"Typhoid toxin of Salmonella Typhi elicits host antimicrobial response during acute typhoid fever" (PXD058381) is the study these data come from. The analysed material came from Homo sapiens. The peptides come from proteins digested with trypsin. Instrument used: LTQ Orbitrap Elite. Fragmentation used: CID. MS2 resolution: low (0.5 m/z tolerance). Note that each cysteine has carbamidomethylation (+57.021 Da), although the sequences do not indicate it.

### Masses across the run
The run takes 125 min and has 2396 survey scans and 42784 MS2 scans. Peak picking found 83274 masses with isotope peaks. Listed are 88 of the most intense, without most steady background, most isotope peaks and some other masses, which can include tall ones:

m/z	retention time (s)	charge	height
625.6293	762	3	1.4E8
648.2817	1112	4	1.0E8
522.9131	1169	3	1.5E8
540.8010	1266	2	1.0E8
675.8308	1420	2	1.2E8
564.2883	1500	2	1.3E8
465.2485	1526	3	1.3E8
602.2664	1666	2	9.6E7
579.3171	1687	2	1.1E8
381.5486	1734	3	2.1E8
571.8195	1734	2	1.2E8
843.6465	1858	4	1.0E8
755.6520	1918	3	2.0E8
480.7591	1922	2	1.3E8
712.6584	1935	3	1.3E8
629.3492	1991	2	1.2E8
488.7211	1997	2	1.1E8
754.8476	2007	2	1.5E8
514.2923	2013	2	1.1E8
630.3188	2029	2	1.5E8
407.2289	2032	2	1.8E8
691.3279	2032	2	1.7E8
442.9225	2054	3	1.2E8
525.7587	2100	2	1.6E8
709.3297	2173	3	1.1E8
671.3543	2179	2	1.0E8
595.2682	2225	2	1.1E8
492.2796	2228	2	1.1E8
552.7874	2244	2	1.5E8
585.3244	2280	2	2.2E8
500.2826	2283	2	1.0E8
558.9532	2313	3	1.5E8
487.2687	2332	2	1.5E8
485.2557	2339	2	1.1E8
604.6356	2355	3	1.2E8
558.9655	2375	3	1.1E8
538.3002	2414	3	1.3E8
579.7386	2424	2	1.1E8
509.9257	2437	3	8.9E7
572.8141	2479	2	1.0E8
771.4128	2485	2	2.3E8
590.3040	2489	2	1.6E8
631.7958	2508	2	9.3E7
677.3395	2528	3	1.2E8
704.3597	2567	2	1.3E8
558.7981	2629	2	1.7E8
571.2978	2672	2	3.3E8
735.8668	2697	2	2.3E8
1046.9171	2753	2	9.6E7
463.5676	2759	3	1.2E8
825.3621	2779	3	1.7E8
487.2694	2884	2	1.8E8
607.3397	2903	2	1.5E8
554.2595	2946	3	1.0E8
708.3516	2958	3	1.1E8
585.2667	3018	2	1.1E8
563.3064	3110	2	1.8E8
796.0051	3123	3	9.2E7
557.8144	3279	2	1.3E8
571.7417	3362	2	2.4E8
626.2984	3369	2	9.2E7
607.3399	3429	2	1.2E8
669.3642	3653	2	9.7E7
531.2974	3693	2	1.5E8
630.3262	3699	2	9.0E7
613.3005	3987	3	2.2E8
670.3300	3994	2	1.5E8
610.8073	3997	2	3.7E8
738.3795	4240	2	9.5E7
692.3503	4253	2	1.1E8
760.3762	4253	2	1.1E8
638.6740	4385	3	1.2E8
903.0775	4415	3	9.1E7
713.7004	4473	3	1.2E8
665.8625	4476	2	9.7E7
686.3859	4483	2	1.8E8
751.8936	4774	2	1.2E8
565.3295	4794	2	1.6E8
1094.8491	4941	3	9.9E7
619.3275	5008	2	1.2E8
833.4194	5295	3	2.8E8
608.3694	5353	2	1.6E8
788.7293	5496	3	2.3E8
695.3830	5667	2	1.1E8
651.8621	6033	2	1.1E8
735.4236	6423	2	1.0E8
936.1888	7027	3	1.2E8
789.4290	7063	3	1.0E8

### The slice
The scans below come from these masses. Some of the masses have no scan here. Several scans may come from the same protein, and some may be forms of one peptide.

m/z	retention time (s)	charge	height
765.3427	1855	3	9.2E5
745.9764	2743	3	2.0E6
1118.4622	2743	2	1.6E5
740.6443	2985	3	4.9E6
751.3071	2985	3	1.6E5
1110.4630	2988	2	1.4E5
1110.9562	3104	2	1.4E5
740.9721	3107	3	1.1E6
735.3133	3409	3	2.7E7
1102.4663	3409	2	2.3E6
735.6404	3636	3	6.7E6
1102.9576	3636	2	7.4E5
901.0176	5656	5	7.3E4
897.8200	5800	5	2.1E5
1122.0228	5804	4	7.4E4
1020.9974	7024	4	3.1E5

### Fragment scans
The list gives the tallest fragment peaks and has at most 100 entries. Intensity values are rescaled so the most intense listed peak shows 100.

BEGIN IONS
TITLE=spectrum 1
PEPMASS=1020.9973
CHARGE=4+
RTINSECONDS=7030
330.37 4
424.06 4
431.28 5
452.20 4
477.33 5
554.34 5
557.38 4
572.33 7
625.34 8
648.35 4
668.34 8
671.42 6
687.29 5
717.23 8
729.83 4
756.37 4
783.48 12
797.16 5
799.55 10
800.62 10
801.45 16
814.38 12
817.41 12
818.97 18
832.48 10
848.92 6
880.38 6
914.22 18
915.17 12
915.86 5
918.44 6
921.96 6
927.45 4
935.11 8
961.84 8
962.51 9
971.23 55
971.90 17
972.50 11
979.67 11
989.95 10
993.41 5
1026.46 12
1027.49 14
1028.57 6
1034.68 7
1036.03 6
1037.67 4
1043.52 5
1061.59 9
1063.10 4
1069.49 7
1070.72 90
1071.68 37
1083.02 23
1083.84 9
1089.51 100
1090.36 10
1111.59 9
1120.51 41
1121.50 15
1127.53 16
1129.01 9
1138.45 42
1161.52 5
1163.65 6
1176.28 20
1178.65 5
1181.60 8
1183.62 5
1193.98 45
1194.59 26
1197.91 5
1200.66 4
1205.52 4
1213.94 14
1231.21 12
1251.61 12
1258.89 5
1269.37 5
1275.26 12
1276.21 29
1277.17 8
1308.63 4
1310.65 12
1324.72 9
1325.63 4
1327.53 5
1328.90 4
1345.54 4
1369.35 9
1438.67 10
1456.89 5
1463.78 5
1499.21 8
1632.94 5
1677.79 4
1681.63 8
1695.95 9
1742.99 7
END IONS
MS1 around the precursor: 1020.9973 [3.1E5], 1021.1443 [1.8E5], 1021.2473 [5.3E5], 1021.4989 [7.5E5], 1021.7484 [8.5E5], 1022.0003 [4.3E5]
What it could be:
1. IDTINLFPATLFDAYM[+15.9949]VAQNPGEWMLSCQNLNHLK	85%
2. anything else	15%
From: Ceruloplasmin (CP, P00450)
Annotation:
1026.46	y8+
1070.72	y18++
1120.51	y19++
1193.98	y20++
1275.26	y21++
1310.65	y22++
1632.94	y28++
1213.94	y31+++
1251.61	y32+++
817.41	b7+
1695.95	b15+
971.90	b17++
1061.59	y18-H2O++
799.55	b7-H2O+
1069.49	b10-NH3+
1181.60	b11-H2O+
1677.79	b15-H2O+
962.51	b17-H2O++
914.22	y15++ or b8+

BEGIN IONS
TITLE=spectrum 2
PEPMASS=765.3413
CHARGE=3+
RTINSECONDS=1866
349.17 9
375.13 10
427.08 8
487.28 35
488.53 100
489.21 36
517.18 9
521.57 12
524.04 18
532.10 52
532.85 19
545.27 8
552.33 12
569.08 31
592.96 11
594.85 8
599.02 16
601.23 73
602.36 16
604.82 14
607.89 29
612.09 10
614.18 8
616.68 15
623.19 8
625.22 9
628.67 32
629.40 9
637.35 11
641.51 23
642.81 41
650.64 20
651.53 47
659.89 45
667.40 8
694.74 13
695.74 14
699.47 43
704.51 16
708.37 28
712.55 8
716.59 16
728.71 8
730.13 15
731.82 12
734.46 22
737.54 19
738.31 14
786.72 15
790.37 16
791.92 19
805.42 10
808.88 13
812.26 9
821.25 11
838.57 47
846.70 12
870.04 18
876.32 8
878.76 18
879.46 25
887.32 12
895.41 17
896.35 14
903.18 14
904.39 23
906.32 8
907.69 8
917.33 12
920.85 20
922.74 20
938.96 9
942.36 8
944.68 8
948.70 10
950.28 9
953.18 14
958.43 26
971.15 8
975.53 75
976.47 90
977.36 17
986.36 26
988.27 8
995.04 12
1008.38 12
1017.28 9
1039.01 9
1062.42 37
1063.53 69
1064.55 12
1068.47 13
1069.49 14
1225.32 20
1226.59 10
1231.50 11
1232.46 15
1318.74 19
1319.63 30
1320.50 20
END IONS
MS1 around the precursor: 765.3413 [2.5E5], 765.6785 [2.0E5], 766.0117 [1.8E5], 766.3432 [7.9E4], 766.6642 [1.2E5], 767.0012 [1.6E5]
What it could be:
1. FN[+0.9840]KNNEGTYYSPNYNPQSR	25%
2. FNKNNEGTYYSPNYN[+0.9840]PQSR	25%
3. FNKN[+0.9840]NEGTYYSPNYNPQSR	25%
4. FNKNN[+0.9840]EGTYYSPNYNPQSR	10%
The fragments leave the site open.
From: Ceruloplasmin (CP, P00450)
Annotation for the leading candidate:
487.28	y4+
601.23	y5+
975.53	y8+
488.53	y8++
1062.42	y9+
532.10	y9++
694.74	y11++
838.57	y14++
805.42	b7+
906.32	b8+
1069.49	b9+
1232.46	b10+
1319.63	b11+
904.39	b15++
1017.28	b17++
651.53	b11-H2O++
895.41	y15++ or b15-H2O++
602.36	y5+ isotope
1320.50	b11+ isotope

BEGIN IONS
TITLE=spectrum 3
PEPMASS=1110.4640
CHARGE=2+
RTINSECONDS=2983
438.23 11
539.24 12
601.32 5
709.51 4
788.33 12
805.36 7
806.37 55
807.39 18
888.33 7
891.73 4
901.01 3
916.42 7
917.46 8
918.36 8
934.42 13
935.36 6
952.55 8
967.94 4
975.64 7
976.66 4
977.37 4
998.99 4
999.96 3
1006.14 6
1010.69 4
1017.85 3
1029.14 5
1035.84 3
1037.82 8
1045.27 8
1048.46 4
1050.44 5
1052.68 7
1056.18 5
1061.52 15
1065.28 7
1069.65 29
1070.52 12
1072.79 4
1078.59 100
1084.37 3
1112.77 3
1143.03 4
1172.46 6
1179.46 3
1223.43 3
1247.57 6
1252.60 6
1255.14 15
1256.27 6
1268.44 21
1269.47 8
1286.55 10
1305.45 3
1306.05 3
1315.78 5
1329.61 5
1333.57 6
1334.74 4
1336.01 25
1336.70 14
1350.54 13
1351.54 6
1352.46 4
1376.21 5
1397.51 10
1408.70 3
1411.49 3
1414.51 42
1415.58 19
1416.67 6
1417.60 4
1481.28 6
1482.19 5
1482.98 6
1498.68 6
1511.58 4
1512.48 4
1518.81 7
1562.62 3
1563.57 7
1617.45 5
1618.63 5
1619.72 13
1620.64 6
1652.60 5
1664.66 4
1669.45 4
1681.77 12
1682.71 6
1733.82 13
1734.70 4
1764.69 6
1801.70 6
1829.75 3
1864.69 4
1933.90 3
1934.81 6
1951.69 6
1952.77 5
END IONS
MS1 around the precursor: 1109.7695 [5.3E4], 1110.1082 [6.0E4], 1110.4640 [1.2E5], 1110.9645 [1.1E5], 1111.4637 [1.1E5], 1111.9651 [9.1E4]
What it could be:
1. MHSMNGFM[+15.9949]YGNQPGLTMCK	99%
From: Ceruloplasmin (CP, P00450)
Annotation:
438.23	y3+
539.24	y4+
806.37	y7+
934.42	y8+
1048.46	y9+
1415.58	y12+
1562.62	y13+
1619.72	y14+
1733.82	y15+
1045.27	y18++
601.32	b5+
805.36	b7+
1172.46	b10+
1286.55	b11+
1414.51	b12+
1511.58	b13+
1681.77	b15+
916.42	y8-H2O+
917.46	y8-NH3+
1933.90	y17-H2O+
1934.81	y17-NH3+
788.33	b7-NH3+
1397.51	b12-NH3+
1664.66	b15-NH3+
1764.69	b16-H2O+
1268.44	b11-H2O+ or y11+
807.39	y7+ isotope
1416.67	y12+ isotope
1512.48	b13+ isotope
1620.64	y14+ isotope
1682.71	b15+ isotope
1734.70	y15+ isotope

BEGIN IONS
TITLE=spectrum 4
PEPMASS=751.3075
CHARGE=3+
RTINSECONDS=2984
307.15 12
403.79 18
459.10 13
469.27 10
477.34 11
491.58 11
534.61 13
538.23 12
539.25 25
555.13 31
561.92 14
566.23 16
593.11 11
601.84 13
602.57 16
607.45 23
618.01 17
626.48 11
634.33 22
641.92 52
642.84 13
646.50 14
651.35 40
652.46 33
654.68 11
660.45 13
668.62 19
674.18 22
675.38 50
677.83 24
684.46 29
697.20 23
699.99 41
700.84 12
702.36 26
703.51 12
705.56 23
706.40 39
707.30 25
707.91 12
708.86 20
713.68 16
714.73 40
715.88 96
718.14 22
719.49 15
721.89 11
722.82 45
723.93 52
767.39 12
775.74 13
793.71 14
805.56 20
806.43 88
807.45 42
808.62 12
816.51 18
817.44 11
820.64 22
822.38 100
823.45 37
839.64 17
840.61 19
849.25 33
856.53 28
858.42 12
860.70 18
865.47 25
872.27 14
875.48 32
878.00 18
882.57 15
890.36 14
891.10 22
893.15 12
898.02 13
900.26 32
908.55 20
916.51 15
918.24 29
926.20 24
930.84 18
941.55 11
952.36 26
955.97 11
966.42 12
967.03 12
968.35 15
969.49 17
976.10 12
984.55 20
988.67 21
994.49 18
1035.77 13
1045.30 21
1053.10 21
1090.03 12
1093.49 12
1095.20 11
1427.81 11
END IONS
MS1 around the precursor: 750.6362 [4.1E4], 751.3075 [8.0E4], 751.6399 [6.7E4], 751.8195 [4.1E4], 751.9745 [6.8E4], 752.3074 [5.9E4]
What it could be:
1. MHSMNGFM[+31.9898]YGNQPGLTM[+15.9949]CK	55%
2. MHSM[+15.9949]NGFM[+31.9898]YGNQPGLTMCK	10%
3. M[+15.9949]HSMNGFM[+31.9898]YGNQPGLTMCK	10%
4. MHSMNGFM[+31.9898]YGNQP[+15.9949]GLTMCK	5%
5. anything else	20%
The fragments leave the site open.
From: Ceruloplasmin (CP, P00450)
Annotation for the leading candidate:
307.15	y2+
555.13	y4+
822.38	y7+
968.35	b8+
566.23	b9++
715.88	b12++
849.25	b15++
900.26	b16++
538.23	y4-NH3+
469.27	b4-H2O+
823.45	y7+ isotope

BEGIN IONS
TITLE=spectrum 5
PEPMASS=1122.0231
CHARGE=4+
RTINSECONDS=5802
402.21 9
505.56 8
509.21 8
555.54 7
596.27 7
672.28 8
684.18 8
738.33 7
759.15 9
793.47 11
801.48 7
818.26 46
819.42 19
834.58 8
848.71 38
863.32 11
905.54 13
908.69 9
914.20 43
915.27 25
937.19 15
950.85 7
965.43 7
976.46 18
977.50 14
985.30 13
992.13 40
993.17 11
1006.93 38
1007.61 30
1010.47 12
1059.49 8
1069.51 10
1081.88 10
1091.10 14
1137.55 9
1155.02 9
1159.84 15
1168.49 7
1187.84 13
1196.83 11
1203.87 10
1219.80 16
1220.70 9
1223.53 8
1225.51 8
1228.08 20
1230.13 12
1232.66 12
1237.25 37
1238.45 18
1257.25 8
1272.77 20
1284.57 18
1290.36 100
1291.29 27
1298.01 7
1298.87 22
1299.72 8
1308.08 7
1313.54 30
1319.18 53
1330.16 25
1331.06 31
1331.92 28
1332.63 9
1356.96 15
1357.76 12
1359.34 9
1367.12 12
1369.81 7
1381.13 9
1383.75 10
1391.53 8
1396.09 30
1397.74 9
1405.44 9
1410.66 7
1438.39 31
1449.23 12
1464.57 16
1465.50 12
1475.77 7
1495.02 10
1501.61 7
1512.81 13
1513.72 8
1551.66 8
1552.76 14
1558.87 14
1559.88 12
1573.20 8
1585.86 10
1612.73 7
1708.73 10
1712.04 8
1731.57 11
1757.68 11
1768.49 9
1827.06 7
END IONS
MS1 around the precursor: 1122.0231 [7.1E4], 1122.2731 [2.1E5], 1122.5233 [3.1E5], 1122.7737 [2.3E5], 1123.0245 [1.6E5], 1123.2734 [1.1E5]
What it could be:
1. RDTANLFPQTSLTLHMWPDTEGTFNVECLTTDHYTGGMK	90%
From: Ceruloplasmin (CP, P00450)
Annotation:
793.47	y7+
1223.53	y11+
1383.75	y12+
1512.81	y13+
937.19	y16++
1237.25	y22++
1330.16	y23++
1396.09	y24++
1464.57	y25++
1405.44	y37+++
818.26	b7+
1558.87	b14+
848.71	b15++
1827.06	b16+
914.20	b16++
1006.93	b17++
1381.13	b24++
992.13	b26+++
1551.66	b27++
1159.84	b30+++
1708.73	y15-NH3+
801.48	b7-NH3+
1228.08	b21++ or y22-H2O++
819.42	b7+ isotope
1513.72	y13+ isotope
1559.88	b14+ isotope

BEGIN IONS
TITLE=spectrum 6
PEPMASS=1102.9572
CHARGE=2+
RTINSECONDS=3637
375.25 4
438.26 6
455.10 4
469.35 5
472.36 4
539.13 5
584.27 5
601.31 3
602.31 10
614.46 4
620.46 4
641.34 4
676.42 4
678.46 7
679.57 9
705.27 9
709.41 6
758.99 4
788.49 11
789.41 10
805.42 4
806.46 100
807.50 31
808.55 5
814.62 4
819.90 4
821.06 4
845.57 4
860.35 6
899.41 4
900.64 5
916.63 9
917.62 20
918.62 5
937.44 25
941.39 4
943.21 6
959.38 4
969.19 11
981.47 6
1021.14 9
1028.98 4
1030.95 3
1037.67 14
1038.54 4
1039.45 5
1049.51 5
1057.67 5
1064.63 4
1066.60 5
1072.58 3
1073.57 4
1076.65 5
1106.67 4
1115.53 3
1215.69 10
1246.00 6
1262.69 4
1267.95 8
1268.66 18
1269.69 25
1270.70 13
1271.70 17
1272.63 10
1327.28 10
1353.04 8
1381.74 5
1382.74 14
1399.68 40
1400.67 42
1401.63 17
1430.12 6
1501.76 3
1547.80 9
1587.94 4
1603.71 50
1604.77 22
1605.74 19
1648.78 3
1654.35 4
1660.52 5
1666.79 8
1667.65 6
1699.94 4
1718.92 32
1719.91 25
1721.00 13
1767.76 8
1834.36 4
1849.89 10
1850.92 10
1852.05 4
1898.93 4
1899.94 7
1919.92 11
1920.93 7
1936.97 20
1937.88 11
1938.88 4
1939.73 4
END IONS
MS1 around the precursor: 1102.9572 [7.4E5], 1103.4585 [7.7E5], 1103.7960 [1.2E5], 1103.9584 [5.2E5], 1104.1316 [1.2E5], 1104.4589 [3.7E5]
Relative to scan 3, this peptide measures about 15.01 Da lighter. Shared peaks include that scan's b5+, b7+, y3+ and y7+. Shifted by that mass: that scan's b11+ to 1271.70, b12+ to 1399.68, b15+ to 1666.79, y12+ to 1400.67, y13+ to 1547.80.
What it could be:
1. MHSMNGFMYGN[+0.9840]QPGLTMCK	85%
2. MHSMNGFMYGNQ[+0.9840]PGLTMCK	15%
The fragments leave the site open.
From: Ceruloplasmin (CP, P00450)
Annotation for the leading candidate:
438.26	y3+
709.41	y6+
806.46	y7+
1049.51	y9+
1106.67	y10+
1269.69	y11+
1400.67	y12+
1547.80	y13+
1604.77	y14+
1718.92	y15+
1849.89	y16+
1936.97	y17+
969.19	y17++
1037.67	y18++
601.31	b5+
805.42	b7+
1271.70	b11+
1399.68	b12+
1666.79	b15+
1767.76	b16+
1898.93	b17+
917.62	y8-NH3+
1382.74	y12-H2O+
1919.92	y17-NH3+
469.35	b4-H2O+
584.27	b5-NH3+
641.34	b6-NH3+
1381.74	b12-H2O+
1648.78	b15-H2O+
788.49	b7-NH3+ or y7-H2O+
916.63	y8-H2O+ or y16-H2O++
807.50	y7+ isotope
918.62	y8-NH3+ isotope
1270.70	y11+ isotope
1272.63	b11+ isotope
1401.63	y12+ isotope
1605.74	y14+ isotope
1667.65	b15+ isotope
1719.91	y15+ isotope
1850.92	y16+ isotope
1920.93	y17-NH3+ isotope
1937.88	y17+ isotope

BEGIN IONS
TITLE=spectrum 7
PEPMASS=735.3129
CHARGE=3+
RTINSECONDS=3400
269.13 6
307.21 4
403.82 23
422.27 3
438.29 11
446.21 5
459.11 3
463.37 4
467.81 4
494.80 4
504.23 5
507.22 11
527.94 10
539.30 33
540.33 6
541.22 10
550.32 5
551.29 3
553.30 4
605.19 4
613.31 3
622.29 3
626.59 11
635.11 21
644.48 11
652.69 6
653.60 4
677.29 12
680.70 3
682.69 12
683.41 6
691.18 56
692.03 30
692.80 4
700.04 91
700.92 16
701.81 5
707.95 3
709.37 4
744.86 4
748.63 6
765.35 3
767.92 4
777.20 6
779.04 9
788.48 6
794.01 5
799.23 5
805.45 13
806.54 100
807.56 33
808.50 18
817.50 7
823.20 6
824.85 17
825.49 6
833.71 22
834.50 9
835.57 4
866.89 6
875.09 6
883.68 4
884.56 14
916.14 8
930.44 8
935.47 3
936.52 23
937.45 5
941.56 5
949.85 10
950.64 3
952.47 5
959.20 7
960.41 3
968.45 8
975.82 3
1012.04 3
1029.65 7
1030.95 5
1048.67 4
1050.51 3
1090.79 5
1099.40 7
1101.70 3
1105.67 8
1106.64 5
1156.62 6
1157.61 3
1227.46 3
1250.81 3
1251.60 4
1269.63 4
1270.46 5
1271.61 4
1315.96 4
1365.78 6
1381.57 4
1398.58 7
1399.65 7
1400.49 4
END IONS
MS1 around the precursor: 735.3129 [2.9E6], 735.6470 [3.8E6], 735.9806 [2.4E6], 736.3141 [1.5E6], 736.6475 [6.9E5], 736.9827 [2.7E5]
Against scan 6, this peptide measures about 0.98 Da lighter. The peaks in common include scan 6's b7+, y3+, y6+ and y7+.
What it could be:
1. MHSMNGFMYGNQPGLTMCK	99%
From: Ceruloplasmin (CP, P00450)
Annotation:
307.21	y2+
438.29	y3+
539.30	y4+
709.37	y6+
806.54	y7+
1048.67	y9+
1105.67	y10+
635.11	y11++
1399.65	y12+
269.13	b2+
805.45	b7+
936.52	b8+
550.32	b9++
1156.62	b10+
1398.58	b12+
700.04	b12++
833.71	b15++
949.85	b17++
1029.65	b18++
541.22	b9-H2O++
540.33	y4+ isotope
807.56	y7+ isotope
937.45	b8+ isotope
1106.64	y10+ isotope
1157.61	b10+ isotope
1400.49	y12+ isotope

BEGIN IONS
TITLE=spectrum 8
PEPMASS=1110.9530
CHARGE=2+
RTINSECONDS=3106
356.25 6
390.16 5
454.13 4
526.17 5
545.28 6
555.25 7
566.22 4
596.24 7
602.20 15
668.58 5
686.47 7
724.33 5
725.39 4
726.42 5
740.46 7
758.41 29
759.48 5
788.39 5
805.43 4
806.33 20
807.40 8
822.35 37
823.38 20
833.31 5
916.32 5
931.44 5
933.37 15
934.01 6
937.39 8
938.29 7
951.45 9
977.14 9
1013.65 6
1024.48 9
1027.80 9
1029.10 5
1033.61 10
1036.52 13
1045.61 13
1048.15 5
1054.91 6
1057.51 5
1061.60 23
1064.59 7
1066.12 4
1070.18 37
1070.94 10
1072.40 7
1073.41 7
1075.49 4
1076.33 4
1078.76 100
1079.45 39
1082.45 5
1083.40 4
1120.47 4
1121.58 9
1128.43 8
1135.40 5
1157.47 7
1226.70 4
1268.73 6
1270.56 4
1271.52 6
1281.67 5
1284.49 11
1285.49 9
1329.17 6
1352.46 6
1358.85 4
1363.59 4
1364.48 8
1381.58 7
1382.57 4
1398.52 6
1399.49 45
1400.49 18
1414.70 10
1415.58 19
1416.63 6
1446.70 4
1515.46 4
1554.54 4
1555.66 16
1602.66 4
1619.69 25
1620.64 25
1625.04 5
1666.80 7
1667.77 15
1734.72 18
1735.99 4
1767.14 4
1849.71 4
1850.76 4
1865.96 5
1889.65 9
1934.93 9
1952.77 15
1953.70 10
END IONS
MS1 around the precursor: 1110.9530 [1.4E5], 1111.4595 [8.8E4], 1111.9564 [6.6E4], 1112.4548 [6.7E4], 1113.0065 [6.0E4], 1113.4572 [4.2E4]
Against scan 3, this peptide measures about 0.98 Da heavier. The peaks in common include that scan's y12+, y14+ and y18++.
What it could be:
1. MHSMN[+0.9840]GFMYGNQPGLTM[+15.9949]CK	99%
From: Ceruloplasmin (CP, P00450)
Annotation:
454.13	y3+
555.25	y4+
822.35	y7+
1064.59	y9+
1121.58	y10+
1284.49	y11+
1415.58	y12+
1619.69	y14+
1734.72	y15+
1952.77	y17+
977.14	y17++
1045.61	y18++
356.25	b3+
602.20	b5+
806.33	b7+
937.39	b8+
1157.47	b10+
1271.52	b11+
1399.49	b12+
1666.80	b15+
805.43	y7-NH3+
1398.52	y12-NH3+
1602.66	y14-NH3+
1036.52	y18-H2O++
788.39	b7-H2O+
1082.45	b9-H2O+
1381.58	b12-H2O+
1072.40	a9+
933.37	y8-NH3+ or y16++
807.40	b7+ isotope
823.38	y7+ isotope
1285.49	y11+ isotope
1400.49	b12+ isotope
1416.63	y12+ isotope
1620.64	y14+ isotope
1953.70	y17+ isotope

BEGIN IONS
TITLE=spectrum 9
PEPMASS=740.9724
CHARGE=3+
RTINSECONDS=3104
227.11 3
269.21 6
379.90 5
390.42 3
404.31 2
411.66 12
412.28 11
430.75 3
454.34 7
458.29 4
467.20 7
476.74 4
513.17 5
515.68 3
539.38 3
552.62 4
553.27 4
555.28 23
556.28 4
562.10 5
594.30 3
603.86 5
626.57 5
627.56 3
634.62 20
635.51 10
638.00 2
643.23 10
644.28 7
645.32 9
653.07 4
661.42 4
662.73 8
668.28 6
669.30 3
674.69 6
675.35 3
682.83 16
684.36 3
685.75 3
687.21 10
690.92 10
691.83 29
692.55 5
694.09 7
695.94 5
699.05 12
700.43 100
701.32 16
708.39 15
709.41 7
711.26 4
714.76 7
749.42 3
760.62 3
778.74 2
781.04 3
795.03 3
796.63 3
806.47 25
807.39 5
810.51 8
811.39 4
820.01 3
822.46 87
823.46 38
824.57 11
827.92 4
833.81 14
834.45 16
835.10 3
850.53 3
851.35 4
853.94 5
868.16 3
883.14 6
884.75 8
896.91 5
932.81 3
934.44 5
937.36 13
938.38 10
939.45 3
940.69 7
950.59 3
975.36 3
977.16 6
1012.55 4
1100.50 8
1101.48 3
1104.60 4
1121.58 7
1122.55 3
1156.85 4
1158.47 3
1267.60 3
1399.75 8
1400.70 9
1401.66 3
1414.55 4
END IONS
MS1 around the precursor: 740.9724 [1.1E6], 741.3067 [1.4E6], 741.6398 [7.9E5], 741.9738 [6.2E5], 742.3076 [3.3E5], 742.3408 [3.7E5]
Same neutral mass as scan 8, at another charge and at about the same time. Recurring here: that scan's b7+, b8+, y3+, y4+, y7+, y10+ and y17++.
What it could be:
1. MHSMN[+0.9840]GFMYGNQPGLTM[+15.9949]CK	98%
From: Ceruloplasmin (CP, P00450)
Annotation:
454.34	y3+
555.28	y4+
668.28	y5+
822.46	y7+
411.66	y7++
950.59	y8+
1121.58	y10+
643.23	y11++
810.51	y14++
977.16	y17++
269.21	b2+
806.47	b7+
937.36	b8+
1100.50	b9+
700.43	b12++
833.81	b15++
708.39	y12++ or y6-NH3+
556.28	y4+ isotope
669.30	y5+ isotope
807.39	b7+ isotope
823.46	y7+ isotope
1101.48	b9+ isotope
1122.55	y10+ isotope

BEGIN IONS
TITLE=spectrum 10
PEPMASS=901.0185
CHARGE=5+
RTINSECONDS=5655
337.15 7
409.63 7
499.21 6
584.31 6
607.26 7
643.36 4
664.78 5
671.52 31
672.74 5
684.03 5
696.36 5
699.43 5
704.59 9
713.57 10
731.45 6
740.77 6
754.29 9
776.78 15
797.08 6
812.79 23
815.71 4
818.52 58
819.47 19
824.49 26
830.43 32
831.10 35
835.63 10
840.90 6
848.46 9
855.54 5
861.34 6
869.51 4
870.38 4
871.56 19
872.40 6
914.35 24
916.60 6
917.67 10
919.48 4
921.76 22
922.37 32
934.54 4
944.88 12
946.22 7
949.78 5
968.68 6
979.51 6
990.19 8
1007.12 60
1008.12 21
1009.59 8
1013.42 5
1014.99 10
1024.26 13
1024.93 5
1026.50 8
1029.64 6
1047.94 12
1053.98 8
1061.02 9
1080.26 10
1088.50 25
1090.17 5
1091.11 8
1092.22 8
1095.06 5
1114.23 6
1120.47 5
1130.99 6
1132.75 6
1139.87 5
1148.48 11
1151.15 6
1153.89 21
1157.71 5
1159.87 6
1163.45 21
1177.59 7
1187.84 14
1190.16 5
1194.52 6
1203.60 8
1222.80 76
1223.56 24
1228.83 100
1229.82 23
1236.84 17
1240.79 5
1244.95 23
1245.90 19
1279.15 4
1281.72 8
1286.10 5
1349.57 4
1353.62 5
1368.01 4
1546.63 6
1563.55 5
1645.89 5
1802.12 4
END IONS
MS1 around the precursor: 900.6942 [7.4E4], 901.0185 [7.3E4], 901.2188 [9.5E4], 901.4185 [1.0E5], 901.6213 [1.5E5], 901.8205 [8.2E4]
Compared with scan 5, this peptide measures about 15.99 Da heavier. Recurring here: scan 5's b7+, b15++, b16++ and b17++. Moved by the same mass, divided by the ion's charge: that scan's y16++ to 944.88, y22++ to 1244.95.
What it could be:
1. RDTANLFPQTSLTLHMWPDTEGTFNVECLTTDHYTGGM[+15.9949]K	75%
2. RDTANLFPQTSLTLHM[+15.9949]WPDTEGTFNVECLTTDHYTGGMK	10%
The fragments leave the site open.
From: Ceruloplasmin (CP, P00450)
Annotation for the leading candidate:
871.56	y15++
944.88	y16++
1024.26	y18++
1244.95	y22++
830.43	y22+++
671.52	b6+
818.52	b7+
848.46	b15++
914.35	b16++
1007.12	b17++
1163.45	b20++
1026.50	b9-NH3+
1203.60	a11+
1088.50	y19++ or b28+++
819.47	b7+ isotope

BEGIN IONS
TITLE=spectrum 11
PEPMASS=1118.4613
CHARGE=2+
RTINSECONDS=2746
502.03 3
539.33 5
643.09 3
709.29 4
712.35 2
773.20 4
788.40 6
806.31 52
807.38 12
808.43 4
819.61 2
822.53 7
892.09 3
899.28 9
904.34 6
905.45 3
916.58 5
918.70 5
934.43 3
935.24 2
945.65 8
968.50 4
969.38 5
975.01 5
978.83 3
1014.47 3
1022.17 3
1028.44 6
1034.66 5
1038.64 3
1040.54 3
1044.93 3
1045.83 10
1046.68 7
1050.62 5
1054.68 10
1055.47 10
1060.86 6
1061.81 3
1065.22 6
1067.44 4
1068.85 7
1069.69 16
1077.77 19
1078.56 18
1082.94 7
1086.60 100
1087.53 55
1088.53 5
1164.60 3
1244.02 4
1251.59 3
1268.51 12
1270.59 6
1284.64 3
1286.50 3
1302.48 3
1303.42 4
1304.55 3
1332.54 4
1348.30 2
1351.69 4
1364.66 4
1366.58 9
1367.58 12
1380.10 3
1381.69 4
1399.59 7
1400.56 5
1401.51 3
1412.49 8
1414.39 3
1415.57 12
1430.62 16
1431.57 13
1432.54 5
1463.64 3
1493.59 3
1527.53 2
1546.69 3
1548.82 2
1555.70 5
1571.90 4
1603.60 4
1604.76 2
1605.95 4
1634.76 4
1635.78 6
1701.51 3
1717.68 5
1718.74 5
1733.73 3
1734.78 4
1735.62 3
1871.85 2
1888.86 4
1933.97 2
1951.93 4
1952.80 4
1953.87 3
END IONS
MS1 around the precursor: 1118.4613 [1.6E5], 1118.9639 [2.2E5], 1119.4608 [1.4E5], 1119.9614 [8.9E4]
Compared with scan 3, the neutral mass is about 15.99 Da heavier. Shared peaks include scan 3's y4+, y7+ and y8+. Shifted by that mass: that scan's b11+ to 1302.48, b12+ to 1430.62, b13+ to 1527.53.
What it could be:
1. M[+15.9949]HSM[+15.9949]NGFMYGNQPGLTMCK	95%
From: Ceruloplasmin (CP, P00450)
Annotation:
539.33	y4+
709.29	y6+
806.31	y7+
934.43	y8+
1268.51	y11+
1399.59	y12+
1546.69	y13+
1603.60	y14+
1717.68	y15+
968.50	b8+
1302.48	b11+
1430.62	b12+
1527.53	b13+
1045.83	b18++
788.40	y7-H2O+
1251.59	y11-NH3+
1381.69	y12-H2O+
1412.49	b12-H2O+
807.38	y7+ isotope
935.24	y8+ isotope
1400.56	y12+ isotope
1431.57	b12+ isotope
1604.76	y14+ isotope
1718.74	y15+ isotope

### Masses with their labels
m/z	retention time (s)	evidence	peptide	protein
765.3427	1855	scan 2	FN[+0.9840]KNNEGTYYSPNYNPQSR (site uncertain)	CP
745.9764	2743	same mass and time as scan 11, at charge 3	M[+15.9949]HSM[+15.9949]NGFMYGNQPGLTMCK	CP
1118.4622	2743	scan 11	M[+15.9949]HSM[+15.9949]NGFMYGNQPGLTMCK	CP
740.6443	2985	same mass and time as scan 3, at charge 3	MHSMNGFM[+15.9949]YGNQPGLTMCK	CP
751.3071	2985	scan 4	MHSMNGFM[+31.9898]YGNQPGLTM[+15.9949]CK (site uncertain)	CP
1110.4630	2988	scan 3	MHSMNGFM[+15.9949]YGNQPGLTMCK	CP
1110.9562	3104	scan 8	MHSMN[+0.9840]GFMYGNQPGLTM[+15.9949]CK	CP
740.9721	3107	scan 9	MHSMN[+0.9840]GFMYGNQPGLTM[+15.9949]CK	CP
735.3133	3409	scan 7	MHSMNGFMYGNQPGLTMCK	CP
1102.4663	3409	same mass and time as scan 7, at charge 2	MHSMNGFMYGNQPGLTMCK	CP
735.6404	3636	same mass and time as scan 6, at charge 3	MHSMNGFMYGN[+0.9840]QPGLTMCK (site uncertain)	CP
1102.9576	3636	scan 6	MHSMNGFMYGN[+0.9840]QPGLTMCK (site uncertain)	CP
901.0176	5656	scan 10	RDTANLFPQTSLTLHMWPDTEGTFNVECLTTDHYTGGM[+15.9949]K (site uncertain)	CP
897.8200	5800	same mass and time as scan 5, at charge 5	RDTANLFPQTSLTLHMWPDTEGTFNVECLTTDHYTGGMK	CP
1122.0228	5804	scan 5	RDTANLFPQTSLTLHMWPDTEGTFNVECLTTDHYTGGMK	CP
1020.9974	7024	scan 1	IDTINLFPATLFDAYM[+15.9949]VAQNPGEWMLSCQNLNHLK	CP

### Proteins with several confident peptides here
- Scans 1, 2, 3, 4, 5, 6, 7, 8, 9, 10 and 11: 4 peptides of Ceruloplasmin (CP, P00450). These scans cover residues 311-345, 482-500, 620-638 and 672-710 of its 1065 residues.